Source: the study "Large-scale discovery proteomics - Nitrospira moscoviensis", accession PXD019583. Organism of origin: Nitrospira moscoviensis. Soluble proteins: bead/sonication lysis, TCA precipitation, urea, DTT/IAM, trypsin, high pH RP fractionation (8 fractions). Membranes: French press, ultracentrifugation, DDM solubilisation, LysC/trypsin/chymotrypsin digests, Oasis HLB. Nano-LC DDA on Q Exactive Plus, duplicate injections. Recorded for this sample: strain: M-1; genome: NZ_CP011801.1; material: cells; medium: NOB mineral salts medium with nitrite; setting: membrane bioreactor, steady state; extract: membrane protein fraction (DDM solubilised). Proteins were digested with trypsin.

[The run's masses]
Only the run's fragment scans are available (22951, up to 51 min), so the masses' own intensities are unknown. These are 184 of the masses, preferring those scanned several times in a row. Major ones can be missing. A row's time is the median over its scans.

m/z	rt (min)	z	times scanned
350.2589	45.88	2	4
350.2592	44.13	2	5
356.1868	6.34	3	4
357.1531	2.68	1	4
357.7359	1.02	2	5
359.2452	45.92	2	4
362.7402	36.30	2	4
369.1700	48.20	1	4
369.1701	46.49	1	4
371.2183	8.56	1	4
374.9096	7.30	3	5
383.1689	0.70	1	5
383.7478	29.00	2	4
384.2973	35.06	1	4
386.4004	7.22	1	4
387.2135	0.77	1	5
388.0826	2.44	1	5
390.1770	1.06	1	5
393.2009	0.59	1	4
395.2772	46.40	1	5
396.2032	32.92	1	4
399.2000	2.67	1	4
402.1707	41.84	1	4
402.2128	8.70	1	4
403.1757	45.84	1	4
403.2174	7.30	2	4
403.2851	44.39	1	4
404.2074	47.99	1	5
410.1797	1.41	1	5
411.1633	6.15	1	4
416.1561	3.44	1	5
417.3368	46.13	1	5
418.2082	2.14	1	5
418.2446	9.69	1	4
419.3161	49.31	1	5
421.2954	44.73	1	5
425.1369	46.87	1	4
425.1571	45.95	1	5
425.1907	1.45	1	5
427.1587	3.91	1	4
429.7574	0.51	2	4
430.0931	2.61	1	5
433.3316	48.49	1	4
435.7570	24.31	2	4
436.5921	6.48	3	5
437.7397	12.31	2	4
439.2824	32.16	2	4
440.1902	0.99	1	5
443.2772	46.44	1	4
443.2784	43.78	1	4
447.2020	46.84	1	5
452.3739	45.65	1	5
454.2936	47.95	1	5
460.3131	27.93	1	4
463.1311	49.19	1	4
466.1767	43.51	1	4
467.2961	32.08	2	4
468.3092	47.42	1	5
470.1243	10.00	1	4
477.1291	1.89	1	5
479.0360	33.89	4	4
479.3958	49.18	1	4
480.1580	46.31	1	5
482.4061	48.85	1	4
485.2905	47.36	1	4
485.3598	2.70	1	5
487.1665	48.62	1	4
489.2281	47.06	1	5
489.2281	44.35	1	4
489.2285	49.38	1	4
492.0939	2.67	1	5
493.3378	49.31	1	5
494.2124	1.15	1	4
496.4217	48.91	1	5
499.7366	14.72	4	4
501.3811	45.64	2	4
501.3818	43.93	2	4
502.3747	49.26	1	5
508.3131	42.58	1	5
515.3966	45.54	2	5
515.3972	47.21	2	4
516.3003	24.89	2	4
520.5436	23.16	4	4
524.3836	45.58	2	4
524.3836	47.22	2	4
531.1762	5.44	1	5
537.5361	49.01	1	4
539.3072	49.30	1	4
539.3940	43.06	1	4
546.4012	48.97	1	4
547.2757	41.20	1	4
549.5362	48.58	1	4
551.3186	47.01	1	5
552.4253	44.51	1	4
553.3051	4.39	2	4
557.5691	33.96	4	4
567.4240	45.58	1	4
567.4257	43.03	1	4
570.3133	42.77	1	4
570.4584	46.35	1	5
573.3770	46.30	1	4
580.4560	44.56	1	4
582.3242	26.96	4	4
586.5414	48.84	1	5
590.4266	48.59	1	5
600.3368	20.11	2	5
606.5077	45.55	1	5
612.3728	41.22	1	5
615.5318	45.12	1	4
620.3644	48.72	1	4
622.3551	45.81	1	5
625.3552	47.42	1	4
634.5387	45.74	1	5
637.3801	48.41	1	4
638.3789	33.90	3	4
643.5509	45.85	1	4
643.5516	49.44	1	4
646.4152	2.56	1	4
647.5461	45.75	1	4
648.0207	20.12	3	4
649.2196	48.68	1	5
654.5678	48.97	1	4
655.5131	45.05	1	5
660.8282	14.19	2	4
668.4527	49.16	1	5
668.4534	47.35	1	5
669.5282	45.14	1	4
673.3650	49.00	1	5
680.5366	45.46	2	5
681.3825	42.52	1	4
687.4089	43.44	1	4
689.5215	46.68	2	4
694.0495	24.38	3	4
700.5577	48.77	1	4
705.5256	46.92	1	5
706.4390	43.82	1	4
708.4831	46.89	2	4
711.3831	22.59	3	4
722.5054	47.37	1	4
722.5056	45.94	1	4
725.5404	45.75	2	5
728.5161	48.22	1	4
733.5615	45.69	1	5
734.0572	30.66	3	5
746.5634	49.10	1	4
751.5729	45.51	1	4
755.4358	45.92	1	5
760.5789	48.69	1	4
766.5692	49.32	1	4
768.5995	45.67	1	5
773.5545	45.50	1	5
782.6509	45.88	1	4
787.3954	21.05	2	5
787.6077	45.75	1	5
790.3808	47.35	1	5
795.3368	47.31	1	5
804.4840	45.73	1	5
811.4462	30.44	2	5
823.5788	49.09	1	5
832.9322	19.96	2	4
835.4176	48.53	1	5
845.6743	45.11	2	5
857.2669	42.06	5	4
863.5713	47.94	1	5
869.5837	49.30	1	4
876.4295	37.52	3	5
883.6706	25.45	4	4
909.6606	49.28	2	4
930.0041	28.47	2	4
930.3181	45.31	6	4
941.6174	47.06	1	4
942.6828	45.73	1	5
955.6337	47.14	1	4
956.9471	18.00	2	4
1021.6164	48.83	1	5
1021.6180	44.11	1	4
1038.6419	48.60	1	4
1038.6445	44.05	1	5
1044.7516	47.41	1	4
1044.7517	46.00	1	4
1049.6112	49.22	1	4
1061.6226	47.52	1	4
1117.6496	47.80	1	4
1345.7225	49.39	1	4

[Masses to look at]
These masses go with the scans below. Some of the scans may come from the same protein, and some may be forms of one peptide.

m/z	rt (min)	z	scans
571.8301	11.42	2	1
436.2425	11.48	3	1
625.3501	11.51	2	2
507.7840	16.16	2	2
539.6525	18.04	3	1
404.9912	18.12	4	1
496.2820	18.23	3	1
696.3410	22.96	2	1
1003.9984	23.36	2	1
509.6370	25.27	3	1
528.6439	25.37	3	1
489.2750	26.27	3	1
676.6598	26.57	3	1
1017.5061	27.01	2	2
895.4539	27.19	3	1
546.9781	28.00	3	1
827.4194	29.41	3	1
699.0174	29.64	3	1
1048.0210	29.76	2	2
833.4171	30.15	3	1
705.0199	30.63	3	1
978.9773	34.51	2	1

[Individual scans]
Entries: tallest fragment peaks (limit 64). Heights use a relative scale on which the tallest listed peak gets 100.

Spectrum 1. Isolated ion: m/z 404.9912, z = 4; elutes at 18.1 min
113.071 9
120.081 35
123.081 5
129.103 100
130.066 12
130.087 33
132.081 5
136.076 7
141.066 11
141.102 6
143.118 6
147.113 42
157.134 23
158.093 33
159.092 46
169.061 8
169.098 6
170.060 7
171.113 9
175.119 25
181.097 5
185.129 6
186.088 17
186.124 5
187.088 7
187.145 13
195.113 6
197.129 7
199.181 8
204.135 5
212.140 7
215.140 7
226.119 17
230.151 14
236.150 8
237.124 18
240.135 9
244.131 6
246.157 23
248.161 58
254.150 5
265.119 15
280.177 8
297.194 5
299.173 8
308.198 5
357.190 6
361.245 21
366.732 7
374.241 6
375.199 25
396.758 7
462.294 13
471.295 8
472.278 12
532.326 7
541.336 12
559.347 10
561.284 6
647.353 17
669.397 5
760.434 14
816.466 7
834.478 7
Match: NAILDKKFGAPTITK
Confidence: 99%
Source protein: Chaperonin GroEL (groEL, A0A0K2G9S5)
Fragment assignments:
imm(F): 120.081
y1-18: 129.103
y1-17: 130.087
y1: 147.113
a2: 158.093
b2-17: 169.061
b2: 186.088
int GAP: 226.119
y2-18: 230.151
y2: 248.161
y5^2+: 280.177
b3: 299.173
y3: 361.245
y4: 462.294
y5-18: 541.336
y5: 559.347
y7-18: 669.397
y8-18: 816.466
y8: 834.478

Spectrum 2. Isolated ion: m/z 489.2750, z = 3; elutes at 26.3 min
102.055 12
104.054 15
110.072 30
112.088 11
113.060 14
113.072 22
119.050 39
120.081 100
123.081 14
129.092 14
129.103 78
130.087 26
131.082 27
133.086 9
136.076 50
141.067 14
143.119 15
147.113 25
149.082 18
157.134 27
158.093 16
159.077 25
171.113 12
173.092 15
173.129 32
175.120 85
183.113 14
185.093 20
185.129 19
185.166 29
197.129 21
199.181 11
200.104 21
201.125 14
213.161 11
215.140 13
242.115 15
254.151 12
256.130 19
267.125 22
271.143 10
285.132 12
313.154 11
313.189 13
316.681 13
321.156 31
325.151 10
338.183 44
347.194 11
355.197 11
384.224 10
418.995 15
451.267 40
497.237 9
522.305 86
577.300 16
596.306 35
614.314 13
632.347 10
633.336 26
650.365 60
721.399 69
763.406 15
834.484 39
Match: GTTTATVLAQAIYR
Confidence: 99%
Source protein: Chaperonin GroEL (groEL, A0A0K2G9S5)
Fragment assignments:
imm(R-17): 112.088
a2: 131.082
imm(Y): 136.076
b2-18: 141.067
int LA-28: 157.134
y1-17: 158.093
b2: 159.077
int TA: 173.092
int TV-28: 173.129
y1: 175.120
int TV-18: 183.113
int LA: 185.129
int VL-28: 185.166
int AQ: 200.104
int TV: 201.125
int VL: 213.161
b3-18: 242.115
int AQA: 271.143
int LAQ: 313.189
y2-17: 321.156
y2: 338.183
int LAQA: 384.224
y3: 451.267
y4: 522.305
b7-18: 614.314
y5-17: 633.336
y5: 650.365
y6: 721.399
y7: 834.484

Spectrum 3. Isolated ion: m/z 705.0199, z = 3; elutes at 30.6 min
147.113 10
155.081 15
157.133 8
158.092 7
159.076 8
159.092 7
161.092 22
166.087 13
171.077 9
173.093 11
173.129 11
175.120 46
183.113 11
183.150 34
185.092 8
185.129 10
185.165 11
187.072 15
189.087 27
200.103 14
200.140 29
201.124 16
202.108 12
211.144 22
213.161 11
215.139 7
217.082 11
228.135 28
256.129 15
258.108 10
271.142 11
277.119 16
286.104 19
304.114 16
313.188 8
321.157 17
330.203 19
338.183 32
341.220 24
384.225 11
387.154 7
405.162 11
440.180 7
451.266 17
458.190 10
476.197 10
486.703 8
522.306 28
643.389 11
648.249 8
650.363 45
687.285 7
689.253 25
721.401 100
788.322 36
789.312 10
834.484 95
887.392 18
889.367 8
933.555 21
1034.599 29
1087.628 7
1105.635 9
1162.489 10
Against scan 2, the neutral mass is about 647.23 Da heavier. Recurring here: scan 2's y1, y2, y3, y4, y5, y6 and y7.
Match: TSDTAGDGTTTATVLAQAIYR
Confidence: 99%
Source protein: Chaperonin GroEL (groEL, A0A0K2G9S5)
Fragment assignments:
int TA-18: 155.081
int LA-28: 157.133
y1-17: 158.092
int GT: 159.076
a2: 161.092
b2-18: 171.077
int TA: 173.093
int TV-28: 173.129
y1: 175.120
int TV-18: 183.113
int LA: 185.129
int VL-28: 185.165
b2: 189.087
int AQ: 200.103
int TV: 201.124
int VL: 213.161
int DT: 217.082
int AQA: 271.142
b3-18: 286.104
b3: 304.114
int LAQ: 313.188
y2-17: 321.157
y2: 338.183
int LAQA: 384.225
b4-18: 387.154
b4: 405.162
y3: 451.266
b5-18: 458.190
b5: 476.197
y4: 522.306
b7: 648.249
y5: 650.363
y6: 721.401
y7: 834.484
y8: 933.555
y9: 1034.599
y10-18: 1087.628
y10: 1105.635
b13-18: 1162.489

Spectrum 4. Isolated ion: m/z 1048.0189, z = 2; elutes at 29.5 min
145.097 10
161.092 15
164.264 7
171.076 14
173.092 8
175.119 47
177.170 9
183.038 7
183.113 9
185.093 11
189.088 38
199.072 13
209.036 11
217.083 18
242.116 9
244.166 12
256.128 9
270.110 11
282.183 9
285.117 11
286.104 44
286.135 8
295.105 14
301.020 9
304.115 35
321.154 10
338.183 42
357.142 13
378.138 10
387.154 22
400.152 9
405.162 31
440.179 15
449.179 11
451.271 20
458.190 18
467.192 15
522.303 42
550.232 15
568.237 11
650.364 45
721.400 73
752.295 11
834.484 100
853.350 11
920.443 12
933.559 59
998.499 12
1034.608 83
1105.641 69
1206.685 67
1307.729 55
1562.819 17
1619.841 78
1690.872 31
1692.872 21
Compared with scan 3, this peptide measures about 18.01 Da lighter. Recurring here: that scan's y3, y4, y5, y6, y7, y8, y9 and y10.
Match: TSDTAGD[-18.0106]GTTTATVLAQAIYR
Confidence: 60%
Runners-up: TSDTAGDGT[-18.0106]TTATVLAQAIYR (confidence 25%)
The doubt is over which residue is modified.
Source protein: Chaperonin GroEL (groEL, A0A0K2G9S5)
Fragment assignments, taking the likeliest candidate:
int TA-28: 145.097
a2: 161.092
b2-18: 171.076
int TA: 173.092
y1: 175.119
b2: 189.088
int DT-18: 199.072
int DT: 217.083
b3-18: 286.104
b3: 304.115
y2-17: 321.154
y2: 338.183
int D[-18.0106]GTT: 357.142
b4-18: 387.154
b4: 405.162
y3: 451.271
b5-18: 458.190
y4: 522.303
y5: 650.364
y6: 721.400
y7: 834.484
y8: 933.559
y9: 1034.608
y10: 1105.641
y11: 1206.685
y12: 1307.729
y15: 1562.819
y16: 1619.841
y17: 1690.872

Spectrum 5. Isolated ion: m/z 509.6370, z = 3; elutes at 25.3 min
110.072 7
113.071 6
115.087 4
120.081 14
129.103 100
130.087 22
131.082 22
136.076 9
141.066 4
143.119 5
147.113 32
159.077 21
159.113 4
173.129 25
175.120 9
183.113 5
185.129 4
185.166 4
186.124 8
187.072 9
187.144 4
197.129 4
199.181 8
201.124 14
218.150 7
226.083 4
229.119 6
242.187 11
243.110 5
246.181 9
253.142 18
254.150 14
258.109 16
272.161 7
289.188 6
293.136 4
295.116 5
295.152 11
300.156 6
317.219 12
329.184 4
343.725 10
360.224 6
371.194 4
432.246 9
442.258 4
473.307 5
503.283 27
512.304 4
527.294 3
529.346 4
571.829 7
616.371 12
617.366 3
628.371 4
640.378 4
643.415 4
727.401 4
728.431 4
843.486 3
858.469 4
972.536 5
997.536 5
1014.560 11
Match: ASILKGVNQLADAVK
Confidence: 99%
Source protein: Chaperonin GroEL (groEL, A0A0K2G9S5)
Fragment assignments:
y1-18: 129.103
y1-17: 130.087
a2: 131.082
b2-18: 141.066
y1: 147.113
b2: 159.077
y3^2+: 159.113
y2: 246.181
b3-18: 254.150
int ADA: 258.109
b3: 272.161
int LAD: 300.156
y3: 317.219
int LADA: 371.194
y4: 432.246
y5: 503.283
y11^2+: 571.829
y6: 616.371
y12^2+: 628.371
y7-17: 727.401
y14^2+: 728.431
y8: 858.469
y10-17: 997.536
y10: 1014.560

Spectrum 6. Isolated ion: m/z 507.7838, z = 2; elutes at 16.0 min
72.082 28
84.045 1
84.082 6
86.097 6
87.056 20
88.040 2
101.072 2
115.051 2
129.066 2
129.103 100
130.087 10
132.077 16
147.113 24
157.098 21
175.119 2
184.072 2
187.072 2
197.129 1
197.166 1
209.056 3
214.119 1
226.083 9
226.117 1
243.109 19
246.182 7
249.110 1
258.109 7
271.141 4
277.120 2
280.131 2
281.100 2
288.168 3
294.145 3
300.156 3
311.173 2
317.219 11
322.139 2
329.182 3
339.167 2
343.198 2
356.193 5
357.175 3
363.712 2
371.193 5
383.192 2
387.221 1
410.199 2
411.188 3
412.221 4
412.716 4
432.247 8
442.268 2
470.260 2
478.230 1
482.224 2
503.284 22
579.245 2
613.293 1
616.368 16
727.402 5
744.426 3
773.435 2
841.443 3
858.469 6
Relative to scan 5, the neutral mass is about 512.34 Da lighter. Shared peaks include that scan's y1, y2, y3, y4, y5, y6 and y8.
Match: GVNQLADAVK
Confidence: 99%
Source protein: Chaperonin GroEL (groEL, A0A0K2G9S5)
Fragment assignments:
imm(V): 72.082
imm(Q-17): 84.045
imm(K-17): 84.082
imm(L/I): 86.097
imm(N): 87.056
imm(D): 88.040
imm(Q): 101.072
a2: 129.103
y1-17: 130.087
y1: 147.113
b2: 157.098
int AD: 187.072
int VN: 214.119
int NQ: 243.109
y2: 246.182
int ADA: 258.109
b3: 271.141
int LAD: 300.156
y3: 317.219
int NQL: 356.193
int ADAV: 357.175
y7-18^2+: 363.712
int LADA: 371.193
y4: 432.247
y5: 503.284
y6: 616.368
y7-17: 727.402
y7: 744.426
y8-17: 841.443
y8: 858.469

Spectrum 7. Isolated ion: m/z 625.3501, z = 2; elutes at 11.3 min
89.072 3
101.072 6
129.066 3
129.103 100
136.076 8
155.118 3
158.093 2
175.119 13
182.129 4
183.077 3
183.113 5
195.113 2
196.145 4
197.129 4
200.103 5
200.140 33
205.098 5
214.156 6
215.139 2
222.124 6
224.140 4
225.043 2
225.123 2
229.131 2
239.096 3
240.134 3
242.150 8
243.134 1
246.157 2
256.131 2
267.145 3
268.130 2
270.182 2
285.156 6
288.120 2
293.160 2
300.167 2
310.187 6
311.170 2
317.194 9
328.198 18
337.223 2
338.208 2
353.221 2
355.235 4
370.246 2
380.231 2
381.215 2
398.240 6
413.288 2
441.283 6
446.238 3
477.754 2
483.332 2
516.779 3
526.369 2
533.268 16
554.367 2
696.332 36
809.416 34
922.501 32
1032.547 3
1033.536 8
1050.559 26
Match: AKQLLYSEAAR
Confidence: 99%
Source protein: Chaperonin GroEL (groEL, A0A0K2G9S5)
Fragment assignments:
imm(Q): 101.072
imm(Y): 136.076
y1-17: 158.093
y1: 175.119
b2-18: 182.129
b2-17: 183.113
b2: 200.140
int QL-28: 214.156
y2-17: 229.131
int QL: 242.150
y2: 246.157
int SEA: 288.120
y3-17: 300.167
b3-18: 310.187
b3-17: 311.170
y3: 317.194
b3: 328.198
int QLL: 355.235
int KQL: 370.246
a4: 413.288
b4: 441.283
y4: 446.238
int KQLL: 483.332
y9-18^2+: 516.779
a5: 526.369
y5: 533.268
b5: 554.367
y6: 696.332
y7: 809.416
y8: 922.501
y9-18: 1032.547
y9-17: 1033.536
y9: 1050.559

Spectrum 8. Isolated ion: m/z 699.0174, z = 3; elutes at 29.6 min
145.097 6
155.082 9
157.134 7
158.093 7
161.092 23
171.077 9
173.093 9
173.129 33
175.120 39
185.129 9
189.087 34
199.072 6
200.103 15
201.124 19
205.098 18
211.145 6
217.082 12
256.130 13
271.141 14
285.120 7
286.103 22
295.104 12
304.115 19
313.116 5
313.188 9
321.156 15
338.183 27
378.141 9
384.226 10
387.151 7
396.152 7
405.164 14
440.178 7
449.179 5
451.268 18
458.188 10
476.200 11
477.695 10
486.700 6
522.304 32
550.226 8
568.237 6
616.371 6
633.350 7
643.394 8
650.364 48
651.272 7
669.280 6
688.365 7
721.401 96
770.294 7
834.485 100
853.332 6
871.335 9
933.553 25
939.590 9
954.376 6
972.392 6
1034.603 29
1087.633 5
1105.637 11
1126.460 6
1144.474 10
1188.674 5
Match: TSDTAGD[-18.0106]GTTTATVLAQAIYR
Confidence: 45%
Runners-up: TSDTAGDGT[-18.0106]TTATVLAQAIYR (confidence 20%); TSDTAGDGTTT[-18.0106]ATVLAQAIYR (confidence 15%); TSDTAGDGTT[-18.0106]TATVLAQAIYR (confidence 5%)
The doubt is over which residue is modified.
Source protein: Chaperonin GroEL (groEL, A0A0K2G9S5)
Fragment assignments, taking the likeliest candidate:
int TA-28: 145.097
int TA-18: 155.082
int LA-28: 157.134
y1-17: 158.093
a2: 161.092
b2-18: 171.077
int TA: 173.093
int TV-28: 173.129
y1: 175.120
int LA: 185.129
b2: 189.087
int DT-18: 199.072
int AQ: 200.103
int TV: 201.124
int DT: 217.082
int AQA: 271.141
b3-18: 286.103
b3: 304.115
int GD[-18.0106]GT: 313.116
int LAQ: 313.188
y2-17: 321.156
y2: 338.183
int LAQA: 384.226
b4-18: 387.151
b4: 405.164
y3: 451.268
b5-18: 458.188
b5: 476.200
y4: 522.304
y5: 650.364
y6: 721.401
b9-18: 770.294
y7: 834.485
y8: 933.553
b11-18: 972.392
y9: 1034.603
y10-18: 1087.633
y10: 1105.637
b13-18: 1144.474
y11-18: 1188.674

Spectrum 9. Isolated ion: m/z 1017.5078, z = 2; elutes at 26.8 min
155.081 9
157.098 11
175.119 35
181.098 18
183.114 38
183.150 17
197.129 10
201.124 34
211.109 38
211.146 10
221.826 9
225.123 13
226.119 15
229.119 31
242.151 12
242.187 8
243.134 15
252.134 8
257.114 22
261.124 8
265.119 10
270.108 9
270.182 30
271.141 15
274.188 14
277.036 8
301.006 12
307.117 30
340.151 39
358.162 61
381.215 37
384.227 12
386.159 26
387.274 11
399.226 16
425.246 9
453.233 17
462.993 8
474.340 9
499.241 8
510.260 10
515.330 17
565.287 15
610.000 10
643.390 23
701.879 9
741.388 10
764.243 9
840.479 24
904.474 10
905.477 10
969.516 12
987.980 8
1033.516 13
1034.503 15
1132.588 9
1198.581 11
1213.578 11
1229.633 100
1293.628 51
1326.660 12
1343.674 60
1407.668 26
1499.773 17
Match: EVELK[+27.9949]NPYENM[+15.9949]GAQLVR
Confidence: 90%
Source protein: Chaperonin GroEL (groEL, A0A0K2G9S5)
Fragment assignments:
y1: 175.119
a2: 201.124
b2-18: 211.109
b2: 229.119
y2: 274.188
b3-18: 340.151
b3: 358.162
int ELK[+27.9949]-18: 381.215
int LK[+27.9949]N: 384.227
y3: 387.274
int ELK[+27.9949]: 399.226
b4-18: 453.233
y4: 515.330
y6: 643.390
y8: 904.474
y8 isotope: 905.477
y9-64: 969.516
y9: 1033.516
y11-64: 1229.633
y11: 1293.628
y12-64: 1343.674
y12: 1407.668
y13-64: 1499.773

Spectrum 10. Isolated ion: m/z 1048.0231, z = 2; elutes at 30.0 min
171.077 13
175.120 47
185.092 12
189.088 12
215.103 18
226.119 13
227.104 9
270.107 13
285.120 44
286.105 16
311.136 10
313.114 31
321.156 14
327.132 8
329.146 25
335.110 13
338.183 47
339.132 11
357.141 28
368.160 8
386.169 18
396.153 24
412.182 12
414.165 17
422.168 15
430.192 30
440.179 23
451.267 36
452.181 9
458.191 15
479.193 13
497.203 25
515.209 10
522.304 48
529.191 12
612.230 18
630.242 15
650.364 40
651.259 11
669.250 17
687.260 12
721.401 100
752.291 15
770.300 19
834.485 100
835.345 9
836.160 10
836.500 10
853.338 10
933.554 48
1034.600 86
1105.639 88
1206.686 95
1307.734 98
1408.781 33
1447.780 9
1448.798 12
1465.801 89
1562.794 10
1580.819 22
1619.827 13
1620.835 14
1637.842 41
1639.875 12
Relative to scan 3, this peptide measures about 18.01 Da lighter. Recurring here: that scan's y3, y4, y5, y6, y7, y8, y9 and y10. Shifted by that mass: scan 3's b3 to 286.105, b5 to 458.191, b7 to 630.242.
Match: TSD[-18.0106]TAGDGTTTATVLAQAIYR
Confidence: 50%
Runners-up: TSDT[-18.0106]AGDGTTTATVLAQAIYR (confidence 25%); T[-18.0106]SDTAGDGTTTATVLAQAIYR (confidence 5%)
The doubt is over which residue is modified.
Source protein: Chaperonin GroEL (groEL, A0A0K2G9S5)
Fragment assignments, taking the likeliest candidate:
b2-18: 171.077
y1: 175.120
b2: 189.088
int D[-18.0106]TA: 270.107
b3: 286.105
y2-17: 321.156
int D[-18.0106]TAG: 327.132
y2: 338.183
int SD[-18.0106]TA: 357.141
a5: 430.192
b5-18: 440.179
y3: 451.267
b5: 458.191
b6-18: 497.203
b6: 515.209
y4: 522.304
b7-18: 612.230
b7: 630.242
y5: 650.364
b8-18: 669.250
b8: 687.260
y6: 721.401
b9-18: 770.300
y7: 834.485
y8: 933.554
y9: 1034.600
y10: 1105.639
y11: 1206.686
y12: 1307.734
y13: 1408.781
y14: 1465.801
y15: 1580.819
y16-17: 1620.835
y16: 1637.842

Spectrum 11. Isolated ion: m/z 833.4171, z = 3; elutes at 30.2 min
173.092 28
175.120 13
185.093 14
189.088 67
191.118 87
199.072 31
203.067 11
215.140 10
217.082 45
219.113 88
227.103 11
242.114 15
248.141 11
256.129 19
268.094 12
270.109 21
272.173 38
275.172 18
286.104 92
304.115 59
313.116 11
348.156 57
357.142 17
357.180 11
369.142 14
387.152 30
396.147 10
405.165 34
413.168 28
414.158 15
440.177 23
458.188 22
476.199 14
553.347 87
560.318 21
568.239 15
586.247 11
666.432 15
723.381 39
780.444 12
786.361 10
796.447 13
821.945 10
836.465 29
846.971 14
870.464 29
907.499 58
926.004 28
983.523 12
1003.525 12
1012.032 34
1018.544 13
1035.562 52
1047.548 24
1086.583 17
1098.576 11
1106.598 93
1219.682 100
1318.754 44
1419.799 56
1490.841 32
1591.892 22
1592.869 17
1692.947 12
Against scan 3, this peptide measures about 385.19 Da heavier. Recurring here: scan 3's b2, b3, b4 and b5. Shifted by that mass: scan 3's y1 to 560.318 (y5 here), y2 to 723.381 (y6 here), y3 to 836.465 (y7 here), y4 to 907.499 (y8 here), y5 to 1035.562 (y9 here).
Match: TSDTAGDGTTTATVLAQAIYREGAK
Confidence: 99%
Source protein: Chaperonin GroEL (groEL, A0A0K2G9S5)
Fragment assignments:
int TA: 173.092
b2: 189.088
int DT-18: 199.072
int SD: 203.067
int DT: 217.082
y3: 275.172
b3-18: 286.104
b3: 304.115
b4-18: 387.152
b4: 405.165
b5-18: 458.188
b5: 476.199
y5: 560.318
y6: 723.381
y15^2+: 796.447
y7: 836.465
y16^2+: 846.971
y8: 907.499
y18^2+: 926.004
y19^2+: 983.523
y20-17^2+: 1003.525
y20^2+: 1012.032
y9-17: 1018.544
y9: 1035.562
y21^2+: 1047.548
y10: 1106.598
y11: 1219.682
y12: 1318.754
y13: 1419.799
y14: 1490.841
y15: 1591.892
y16: 1692.947

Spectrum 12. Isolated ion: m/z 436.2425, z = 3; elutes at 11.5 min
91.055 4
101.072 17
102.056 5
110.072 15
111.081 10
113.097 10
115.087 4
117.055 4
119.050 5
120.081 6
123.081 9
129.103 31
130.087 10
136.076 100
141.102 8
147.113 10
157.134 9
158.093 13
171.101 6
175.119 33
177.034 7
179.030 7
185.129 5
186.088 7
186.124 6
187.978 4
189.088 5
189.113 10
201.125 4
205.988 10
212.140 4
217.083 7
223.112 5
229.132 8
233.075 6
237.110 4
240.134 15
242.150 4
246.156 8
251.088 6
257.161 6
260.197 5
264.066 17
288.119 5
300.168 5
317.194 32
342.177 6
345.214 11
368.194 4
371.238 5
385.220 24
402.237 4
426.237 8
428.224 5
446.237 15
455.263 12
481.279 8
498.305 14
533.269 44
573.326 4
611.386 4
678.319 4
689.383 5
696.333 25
Relative to scan 7, the neutral mass is about 57.02 Da heavier. Shared peaks include scan 7's y1, y2, y3, y4, y5 and y6. Moved by the same mass: that scan's b2 to 257.161, b3 to 385.220, b4 to 498.305, b5 to 611.386.
Match: [+57.0215]-AKQLLYSEAAR
Confidence: 65%
Runners-up: AK[+57.0215]QLLYSEAAR (confidence 5%)
The doubt is over which residue is modified.
Source protein: Chaperonin GroEL (groEL, A0A0K2G9S5), if the peptide is right
Fragment assignments, taking the likeliest candidate:
a1: 101.072
imm(E): 102.056
b2-18^2+: 120.081
imm(Y): 136.076
y1-17: 158.093
y1: 175.119
int SE-28: 189.088
int SE: 217.083
y2-17: 229.132
b2-17: 240.134
int QL: 242.150
y2: 246.156
b2: 257.161
int SEA: 288.119
y3-17: 300.168
y3: 317.194
b3-17: 368.194
b3: 385.220
y4-18: 428.224
y4: 446.237
b4-17: 481.279
b4: 498.305
y5: 533.269
b5: 611.386
y6-18: 678.319
y6: 696.333

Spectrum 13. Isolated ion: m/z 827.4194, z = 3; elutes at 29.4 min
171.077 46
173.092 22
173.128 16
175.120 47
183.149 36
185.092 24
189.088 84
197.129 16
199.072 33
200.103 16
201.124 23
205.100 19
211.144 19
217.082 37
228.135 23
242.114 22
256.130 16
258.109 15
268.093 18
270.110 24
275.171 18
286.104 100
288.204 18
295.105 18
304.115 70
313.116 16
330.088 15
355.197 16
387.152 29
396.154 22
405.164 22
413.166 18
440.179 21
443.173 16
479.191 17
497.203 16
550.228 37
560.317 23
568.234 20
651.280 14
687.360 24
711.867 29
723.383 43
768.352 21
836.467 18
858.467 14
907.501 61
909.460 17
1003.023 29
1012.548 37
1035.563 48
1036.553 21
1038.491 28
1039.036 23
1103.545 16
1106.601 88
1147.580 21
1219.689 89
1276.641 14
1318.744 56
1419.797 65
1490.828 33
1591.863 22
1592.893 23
Match: unknown

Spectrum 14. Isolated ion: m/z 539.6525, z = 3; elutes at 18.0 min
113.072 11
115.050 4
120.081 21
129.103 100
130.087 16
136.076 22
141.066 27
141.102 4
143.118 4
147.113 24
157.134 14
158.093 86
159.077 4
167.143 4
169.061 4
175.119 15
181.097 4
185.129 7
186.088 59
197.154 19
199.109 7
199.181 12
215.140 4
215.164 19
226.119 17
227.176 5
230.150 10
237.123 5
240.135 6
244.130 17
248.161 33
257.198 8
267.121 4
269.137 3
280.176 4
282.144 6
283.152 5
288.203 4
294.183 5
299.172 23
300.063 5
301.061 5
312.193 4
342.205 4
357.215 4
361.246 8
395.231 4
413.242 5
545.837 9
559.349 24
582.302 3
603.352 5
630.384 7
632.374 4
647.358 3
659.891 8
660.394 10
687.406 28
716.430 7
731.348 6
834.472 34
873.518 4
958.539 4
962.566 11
Same neutral mass as scan 1, in a different charge state and at about the same time. The peaks in common include scan 1's b2, b3, y1, y2, y3, y5, y5^2+ and y8.
Match: NAILDKKFGAPTITK
Confidence: 99%
Source protein: Chaperonin GroEL (groEL, A0A0K2G9S5)
Fragment assignments:
imm(F): 120.081
y1-18: 129.103
y1-17: 130.087
y1: 147.113
int AI-28: 157.134
a2: 158.093
b2-17: 169.061
int PT-18: 181.097
int AI: 185.129
b2: 186.088
int PT: 199.109
int IL-28: 199.181
int TI: 215.140
int GAP: 226.119
int IL: 227.176
y2-18: 230.150
int DK: 244.130
y2: 248.161
int KK: 257.198
y5^2+: 280.176
b3-17: 282.144
int PTI-18: 294.183
b3: 299.172
int PTI: 312.193
int ILD: 342.205
int LDK: 357.215
y3: 361.246
b4-17: 395.231
int AILD: 413.242
y10^2+: 545.837
y5: 559.349
y11^2+: 603.352
y6: 630.384
y12^2+: 659.891
y12^2+ isotope: 660.394
y7: 687.406
y13^2+: 716.430
y8: 834.472
y9: 962.566

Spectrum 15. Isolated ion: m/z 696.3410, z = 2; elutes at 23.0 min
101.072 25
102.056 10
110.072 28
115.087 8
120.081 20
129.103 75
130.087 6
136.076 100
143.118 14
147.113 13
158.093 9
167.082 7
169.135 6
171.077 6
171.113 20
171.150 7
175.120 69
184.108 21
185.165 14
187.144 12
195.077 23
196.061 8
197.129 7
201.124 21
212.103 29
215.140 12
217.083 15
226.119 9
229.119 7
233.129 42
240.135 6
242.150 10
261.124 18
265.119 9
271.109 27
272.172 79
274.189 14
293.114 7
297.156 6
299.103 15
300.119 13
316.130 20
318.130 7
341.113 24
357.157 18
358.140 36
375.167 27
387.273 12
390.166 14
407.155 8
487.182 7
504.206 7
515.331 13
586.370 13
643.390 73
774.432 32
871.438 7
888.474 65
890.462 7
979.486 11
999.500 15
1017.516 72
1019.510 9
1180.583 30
Against scan 9, this peptide measures about 642.33 Da lighter. The peaks in common include that scan's y1, y2, y3, y4 and y6.
Match: NPYENMGAQLVR
Confidence: 99%
Source protein: Chaperonin GroEL (groEL, A0A0K2G9S5)
Fragment assignments:
imm(Q): 101.072
imm(E): 102.056
imm(Y): 136.076
y1-17: 158.093
y1: 175.120
a2: 184.108
b2-17: 195.077
b2: 212.103
int PY-28: 233.129
int QL: 242.150
int PY: 261.124
int YE-28: 265.119
y2: 274.189
int YE: 293.114
b3-18: 357.157
b3-17: 358.140
b3: 375.167
y3: 387.273
int PYE: 390.166
int YEN: 407.155
b4-17: 487.182
b4: 504.206
y4: 515.331
y5: 586.370
y6: 643.390
y7: 774.432
y8: 888.474
y9-18: 999.500
y9: 1017.516
y10: 1180.583

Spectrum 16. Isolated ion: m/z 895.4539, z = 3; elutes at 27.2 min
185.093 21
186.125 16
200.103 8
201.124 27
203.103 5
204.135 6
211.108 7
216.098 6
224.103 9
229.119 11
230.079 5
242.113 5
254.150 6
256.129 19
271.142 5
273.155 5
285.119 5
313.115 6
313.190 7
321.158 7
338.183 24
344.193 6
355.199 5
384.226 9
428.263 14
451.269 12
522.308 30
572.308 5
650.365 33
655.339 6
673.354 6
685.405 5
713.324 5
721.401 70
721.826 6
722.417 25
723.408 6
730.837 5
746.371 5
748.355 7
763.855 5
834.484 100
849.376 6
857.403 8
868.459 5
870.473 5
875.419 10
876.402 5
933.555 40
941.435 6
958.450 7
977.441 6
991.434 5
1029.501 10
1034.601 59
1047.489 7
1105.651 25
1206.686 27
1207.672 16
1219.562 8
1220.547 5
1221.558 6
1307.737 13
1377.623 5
Against scan 3, this peptide measures about 571.30 Da heavier. Recurring here: scan 3's y3, y4, y5, y6, y7, y8, y9 and y10. Moved by the same mass: that scan's b3 to 875.419 (b8 here), b5 to 1047.489 (b10 here), b7 to 1219.562 (b12 here).
Match: EVASK[+57.0215]TSDTAGDGTTTATVLAQAIYR
Confidence: 65%
Source protein: Chaperonin GroEL (groEL, A0A0K2G9S5), if the peptide is right
Fragment assignments:
int TT-18: 185.093
int AQ: 200.103
a2: 201.124
int TT: 203.103
b2-18: 211.108
b2: 229.119
int GDG: 230.079
int AQA: 271.142
int SK[+57.0215]: 273.155
int LAQ: 313.190
y2-17: 321.158
y2: 338.183
int ASK[+57.0215]: 344.193
int LAQA: 384.226
y3: 451.269
y4: 522.308
b5: 572.308
y5: 650.365
b6-18: 655.339
b6: 673.354
y6: 721.401
b15-18^2+: 730.837
y7: 834.484
b8-18: 857.403
b8: 875.419
b18^2+: 876.402
y8: 933.555
b9-18: 958.450
b10-18: 1029.501
y9: 1034.601
b10: 1047.489
y10: 1105.651
y11: 1206.686
b12: 1219.562
y12: 1307.737
b14: 1377.623

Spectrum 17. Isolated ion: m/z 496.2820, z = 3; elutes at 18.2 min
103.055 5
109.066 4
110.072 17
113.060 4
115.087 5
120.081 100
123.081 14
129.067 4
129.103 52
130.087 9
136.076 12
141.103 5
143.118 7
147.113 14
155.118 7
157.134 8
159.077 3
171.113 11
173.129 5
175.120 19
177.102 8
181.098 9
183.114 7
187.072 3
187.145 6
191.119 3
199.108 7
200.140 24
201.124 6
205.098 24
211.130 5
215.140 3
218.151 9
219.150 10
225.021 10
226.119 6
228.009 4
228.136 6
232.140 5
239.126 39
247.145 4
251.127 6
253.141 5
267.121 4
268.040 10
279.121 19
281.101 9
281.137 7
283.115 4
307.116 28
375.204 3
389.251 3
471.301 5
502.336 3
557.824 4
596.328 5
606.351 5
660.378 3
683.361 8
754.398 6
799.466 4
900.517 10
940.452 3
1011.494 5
Match: FGAPTITKD[-18.0106]GVTVAK
Confidence: 50%
Runners-up: FGAPTITKDGVT[-18.0106]VAK (confidence 25%); FGAPTIT[-18.0106]KDGVTVAK (confidence 10%)
The doubt is over which residue is modified.
Source protein: Chaperonin GroEL (groEL, A0A0K2G9S5)
Fragment assignments, taking the likeliest candidate:
imm(F): 120.081
y1-18: 129.103
y1-17: 130.087
y1: 147.113
a2: 177.102
y2-18: 200.140
y2-17: 201.124
b2: 205.098
y2: 218.151
int GAP: 226.119
y11^2+: 557.824
y12^2+: 606.351
y8: 799.466
y9: 900.517

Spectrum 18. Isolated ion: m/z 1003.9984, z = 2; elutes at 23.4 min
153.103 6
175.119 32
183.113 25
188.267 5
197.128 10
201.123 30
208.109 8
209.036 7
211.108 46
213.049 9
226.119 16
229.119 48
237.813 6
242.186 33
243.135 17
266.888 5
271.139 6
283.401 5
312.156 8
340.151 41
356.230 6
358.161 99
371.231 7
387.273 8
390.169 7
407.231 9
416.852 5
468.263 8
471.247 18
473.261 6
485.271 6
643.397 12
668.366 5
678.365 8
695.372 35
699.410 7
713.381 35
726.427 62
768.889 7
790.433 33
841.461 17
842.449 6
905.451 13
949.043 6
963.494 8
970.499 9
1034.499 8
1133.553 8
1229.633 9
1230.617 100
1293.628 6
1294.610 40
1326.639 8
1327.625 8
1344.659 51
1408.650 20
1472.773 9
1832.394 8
Compared with scan 9, this peptide measures about 27.02 Da lighter. The peaks in common include that scan's b2, b3, y1, y3 and y6.
Match: EVELKNPYEN[+0.9840]M[+15.9949]GAQLVR
Confidence: 99%
Source protein: Chaperonin GroEL (groEL, A0A0K2G9S5)
Fragment assignments:
y1: 175.119
a2: 201.123
b2-18: 211.108
b2: 229.119
int LK: 242.186
int EL: 243.135
b3-18: 340.151
int LKN: 356.230
b3: 358.161
int ELK: 371.231
y3: 387.273
int PYE: 390.169
b4: 471.247
int ELKN: 485.271
y6: 643.397
b6-18: 695.372
b6: 713.381
y7-64: 726.427
y13^2+: 768.889
y7: 790.433
y8-64: 841.461
y8: 905.451
y9-64: 970.499
y9: 1034.499
y11-64: 1230.617
y11: 1294.610
y12-64: 1344.659
y12: 1408.650

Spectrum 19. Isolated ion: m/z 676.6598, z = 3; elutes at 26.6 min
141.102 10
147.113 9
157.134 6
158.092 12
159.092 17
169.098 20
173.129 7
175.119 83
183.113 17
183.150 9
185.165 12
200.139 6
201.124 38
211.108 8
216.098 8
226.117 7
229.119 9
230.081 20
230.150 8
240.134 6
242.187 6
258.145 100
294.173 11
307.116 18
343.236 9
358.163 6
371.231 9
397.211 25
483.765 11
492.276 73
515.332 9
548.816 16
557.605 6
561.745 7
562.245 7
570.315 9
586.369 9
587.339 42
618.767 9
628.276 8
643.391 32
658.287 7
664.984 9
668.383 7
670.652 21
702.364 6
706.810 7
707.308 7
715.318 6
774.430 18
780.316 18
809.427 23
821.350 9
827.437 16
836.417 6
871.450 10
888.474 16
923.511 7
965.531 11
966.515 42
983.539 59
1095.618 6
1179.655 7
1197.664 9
Against scan 15, this peptide measures about 636.29 Da heavier. Shared peaks include scan 15's y1, y4, y5, y6, y7 and y8.
Match: EVELKNPYENMGAQLVR and a potassium ion in place of a proton (+37.956 Da), position not fixed by the fragments
Confidence: 90%
Source protein: Chaperonin GroEL (groEL, A0A0K2G9S5)
Fragment assignments:
y1-17: 158.092
y1: 175.119
a2: 201.124
b2-18: 211.108
b2: 229.119
b3: 358.163
int ELK: 371.231
b7-17^2+: 397.211
y4: 515.332
b9-18^2+: 561.745
b9-17^2+: 562.245
y5: 586.369
b10-18^2+: 618.767
y6: 643.391
precursor-18^3+: 670.652
y12-17^2+: 706.810
y12-17^2+ isotope: 707.308
y12^2+: 715.318
y7: 774.430
b14^2+: 821.350
y8-17: 871.450
y8: 888.474

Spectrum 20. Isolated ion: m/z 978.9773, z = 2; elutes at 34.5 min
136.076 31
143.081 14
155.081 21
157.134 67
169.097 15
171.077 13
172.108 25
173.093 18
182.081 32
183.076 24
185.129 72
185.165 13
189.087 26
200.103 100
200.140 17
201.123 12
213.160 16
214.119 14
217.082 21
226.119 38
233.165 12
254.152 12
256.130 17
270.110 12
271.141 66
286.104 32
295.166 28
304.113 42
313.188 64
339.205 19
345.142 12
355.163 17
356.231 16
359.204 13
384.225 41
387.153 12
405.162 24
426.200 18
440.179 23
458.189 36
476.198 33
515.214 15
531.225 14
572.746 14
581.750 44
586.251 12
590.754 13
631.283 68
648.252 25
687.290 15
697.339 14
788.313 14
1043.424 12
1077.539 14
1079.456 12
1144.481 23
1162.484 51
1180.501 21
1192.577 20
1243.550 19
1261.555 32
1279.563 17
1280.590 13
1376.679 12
Against scan 3, the neutral mass is about 156.10 Da lighter. The peaks in common include that scan's b2, b3, b4, b5 and b7. Shifted by that mass: scan 3's y2 to 182.081 (y1 here), y3 to 295.166 (y2 here).
Match: TSDTAGDGTTTATVLAQAIY
Confidence: 99%
Source protein: Chaperonin GroEL (groEL, A0A0K2G9S5)
Fragment assignments:
imm(Y): 136.076
b2-18: 171.077
y1: 182.081
b2: 189.087
int AQA: 271.141
b3-18: 286.104
y2: 295.166
b3: 304.113
int LAQ: 313.188
int DTAG: 345.142
int LAQA: 384.225
b4-18: 387.153
b4: 405.162
b5-18: 458.189
b5: 476.198
b6-18: 515.214
b7: 648.252
b9-18: 788.313
b12: 1079.456
b13-18: 1162.484
b13: 1180.501
b14-18: 1261.555
b14: 1279.563

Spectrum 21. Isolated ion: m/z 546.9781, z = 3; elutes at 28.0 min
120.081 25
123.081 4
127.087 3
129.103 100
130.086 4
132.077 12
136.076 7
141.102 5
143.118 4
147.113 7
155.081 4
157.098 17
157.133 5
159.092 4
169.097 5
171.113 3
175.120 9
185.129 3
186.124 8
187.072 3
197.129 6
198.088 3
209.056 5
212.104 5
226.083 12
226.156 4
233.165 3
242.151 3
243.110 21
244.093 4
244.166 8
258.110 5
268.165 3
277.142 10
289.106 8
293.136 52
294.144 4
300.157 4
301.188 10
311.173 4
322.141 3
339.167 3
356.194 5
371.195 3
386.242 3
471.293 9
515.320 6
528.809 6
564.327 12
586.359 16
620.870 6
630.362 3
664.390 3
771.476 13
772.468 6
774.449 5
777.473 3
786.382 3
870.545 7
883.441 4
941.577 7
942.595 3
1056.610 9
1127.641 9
Relative to scan 6, the neutral mass is about 624.36 Da heavier. The peaks in common include scan 6's b2 and y1. Shifted by that mass: that scan's y2 to 870.545 (y8 here), y3 to 941.577 (y9 here), y4 to 1056.610 (y10 here), y5 to 1127.641 (y11 here).
Match: GVNQLADAVK[+57.0215]ATLGPK
Confidence: 90%
Source protein: Chaperonin GroEL (groEL, A0A0K2G9S5)
Fragment assignments:
int GP-28: 127.087
a2: 129.103
y1-17: 130.086
int AV-28: 143.118
y1: 147.113
int GP: 155.081
b2: 157.098
int LA-28: 157.133
int AV: 171.113
int LA: 185.129
int AD: 187.072
y2-18: 226.156
int QL: 242.151
int NQ: 243.110
y2: 244.166
int ADA: 258.110
int LGP: 268.165
int LAD: 300.157
y3: 301.188
int NQL: 356.194
int LADA: 371.195
y7^2+: 386.242
y9^2+: 471.293
y5: 515.320
y10^2+: 528.809
y11^2+: 564.327
y6: 586.359
y12^2+: 620.870
y7: 771.476
y8: 870.545
y9: 941.577
y10: 1056.610
y11: 1127.641

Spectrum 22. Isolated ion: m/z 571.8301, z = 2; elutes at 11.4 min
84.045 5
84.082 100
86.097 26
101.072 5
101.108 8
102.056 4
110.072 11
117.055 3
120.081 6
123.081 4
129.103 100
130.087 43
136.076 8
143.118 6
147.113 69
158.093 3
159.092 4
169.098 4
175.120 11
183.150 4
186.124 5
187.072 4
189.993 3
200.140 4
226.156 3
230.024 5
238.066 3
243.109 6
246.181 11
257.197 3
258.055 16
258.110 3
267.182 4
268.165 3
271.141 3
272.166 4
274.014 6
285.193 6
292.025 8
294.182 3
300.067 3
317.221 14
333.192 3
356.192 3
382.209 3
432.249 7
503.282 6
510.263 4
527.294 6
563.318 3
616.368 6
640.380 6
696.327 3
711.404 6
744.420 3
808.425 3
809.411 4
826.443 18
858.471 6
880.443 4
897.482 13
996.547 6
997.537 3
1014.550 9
Against scan 6, the neutral mass is about 128.09 Da heavier. Recurring here: that scan's y1, y2, y3, y4, y5, y6, y7 and y8. Shifted by that mass: that scan's b2 to 285.193 (b3 here).
Match: KGVNQLADAVK
Confidence: 99%
Source protein: Chaperonin GroEL (groEL, A0A0K2G9S5)
Fragment assignments:
imm(Q-17): 84.045
imm(K-17): 84.082
imm(L/I): 86.097
imm(Q): 101.072
a1: 101.108
y1-18: 129.103
y1-17: 130.087
y1: 147.113
b2-17: 169.098
b2: 186.124
int AD: 187.072
int NQ: 243.109
y2: 246.181
a3: 257.197
int ADA: 258.110
b3-18: 267.182
b3-17: 268.165
int GVN: 271.141
b3: 285.193
y3: 317.221
int NQL: 356.192
b4-17: 382.209
y4: 432.249
y5: 503.282
b5-17: 510.263
b5: 527.294
precursor-17^2+: 563.318
y6: 616.368
b6: 640.380
y7: 744.420
b8-18: 808.425
b8-17: 809.411
b8: 826.443
y8: 858.471
b9-17: 880.443
b9: 897.482
b10: 996.547
y10-17: 997.537
y10: 1014.550

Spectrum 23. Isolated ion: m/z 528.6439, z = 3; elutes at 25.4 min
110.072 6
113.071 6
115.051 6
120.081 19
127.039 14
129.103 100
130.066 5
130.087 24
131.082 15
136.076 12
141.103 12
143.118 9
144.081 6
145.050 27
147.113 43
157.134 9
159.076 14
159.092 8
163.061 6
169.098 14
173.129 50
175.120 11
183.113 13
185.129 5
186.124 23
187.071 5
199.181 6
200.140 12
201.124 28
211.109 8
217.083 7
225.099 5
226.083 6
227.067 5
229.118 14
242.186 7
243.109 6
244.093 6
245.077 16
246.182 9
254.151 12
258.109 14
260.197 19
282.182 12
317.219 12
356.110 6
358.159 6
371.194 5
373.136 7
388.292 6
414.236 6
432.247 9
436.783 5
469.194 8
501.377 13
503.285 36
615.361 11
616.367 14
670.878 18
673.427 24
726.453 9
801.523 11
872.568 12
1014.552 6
Against scan 5, the neutral mass is about 57.02 Da heavier. Shared peaks include scan 5's b2, y1, y2, y3, y4, y5, y6 and y10.
Match: ASILK[+57.0215]GVNQLADAVK
Confidence: 70%
Source protein: Chaperonin GroEL (groEL, A0A0K2G9S5), if the peptide is right
Fragment assignments:
y1-18: 129.103
y1-17: 130.087
a2: 131.082
y1: 147.113
b2: 159.076
y2: 246.182
b3-18: 254.151
int ADA: 258.109
y3: 317.219
int LADA: 371.194
y4-18: 414.236
y4: 432.247
y5: 503.285
y6: 616.367
b7: 726.453
y10: 1014.552

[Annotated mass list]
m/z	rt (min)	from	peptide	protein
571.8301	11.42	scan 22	KGVNQLADAVK	groEL
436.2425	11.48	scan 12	[+57.0215]-AKQLLYSEAAR (uncertain)	groEL, if the peptide is right
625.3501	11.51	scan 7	AKQLLYSEAAR	groEL
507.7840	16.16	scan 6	GVNQLADAVK	groEL
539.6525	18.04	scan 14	NAILDKKFGAPTITK	groEL
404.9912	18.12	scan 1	NAILDKKFGAPTITK	groEL
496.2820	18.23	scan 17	FGAPTITKD[-18.0106]GVTVAK (site uncertain)	groEL
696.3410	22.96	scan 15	NPYENMGAQLVR	groEL
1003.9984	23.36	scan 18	EVELKNPYEN[+0.9840]M[+15.9949]GAQLVR	groEL
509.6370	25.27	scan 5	ASILKGVNQLADAVK	groEL
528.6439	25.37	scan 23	ASILK[+57.0215]GVNQLADAVK (uncertain)	groEL, if the peptide is right
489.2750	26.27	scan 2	GTTTATVLAQAIYR	groEL
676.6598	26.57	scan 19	EVELKNPYENMGAQLVR and a potassium ion in place of a proton (+37.956 Da), position not fixed by the fragments	groEL
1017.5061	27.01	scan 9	EVELK[+27.9949]NPYENM[+15.9949]GAQLVR	groEL
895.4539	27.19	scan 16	EVASK[+57.0215]TSDTAGDGTTTATVLAQAIYR (uncertain)	groEL, if the peptide is right
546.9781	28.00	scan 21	GVNQLADAVK[+57.0215]ATLGPK	groEL
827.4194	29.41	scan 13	unknown	-
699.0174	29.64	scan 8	TSDTAGD[-18.0106]GTTTATVLAQAIYR (site uncertain)	groEL
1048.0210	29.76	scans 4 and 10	TSDTAGD[-18.0106]GTTTATVLAQAIYR (site uncertain)	groEL
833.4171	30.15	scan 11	TSDTAGDGTTTATVLAQAIYREGAK	groEL
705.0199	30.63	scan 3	TSDTAGDGTTTATVLAQAIYR	groEL
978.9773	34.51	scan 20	TSDTAGDGTTTATVLAQAIY	groEL

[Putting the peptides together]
- Scans 1, 2, 3, 4, 5, 6, 7, 8, 9, 10, 11, 14, 15, 17, 18, 19, 20, 21 and 22: 13 peptides of Chaperonin GroEL (groEL, A0A0K2G9S5). These scans cover residues 2-33, 36-74 and 80-104 of its 545 residues. Scans 12, 16 and 23 may belong here too.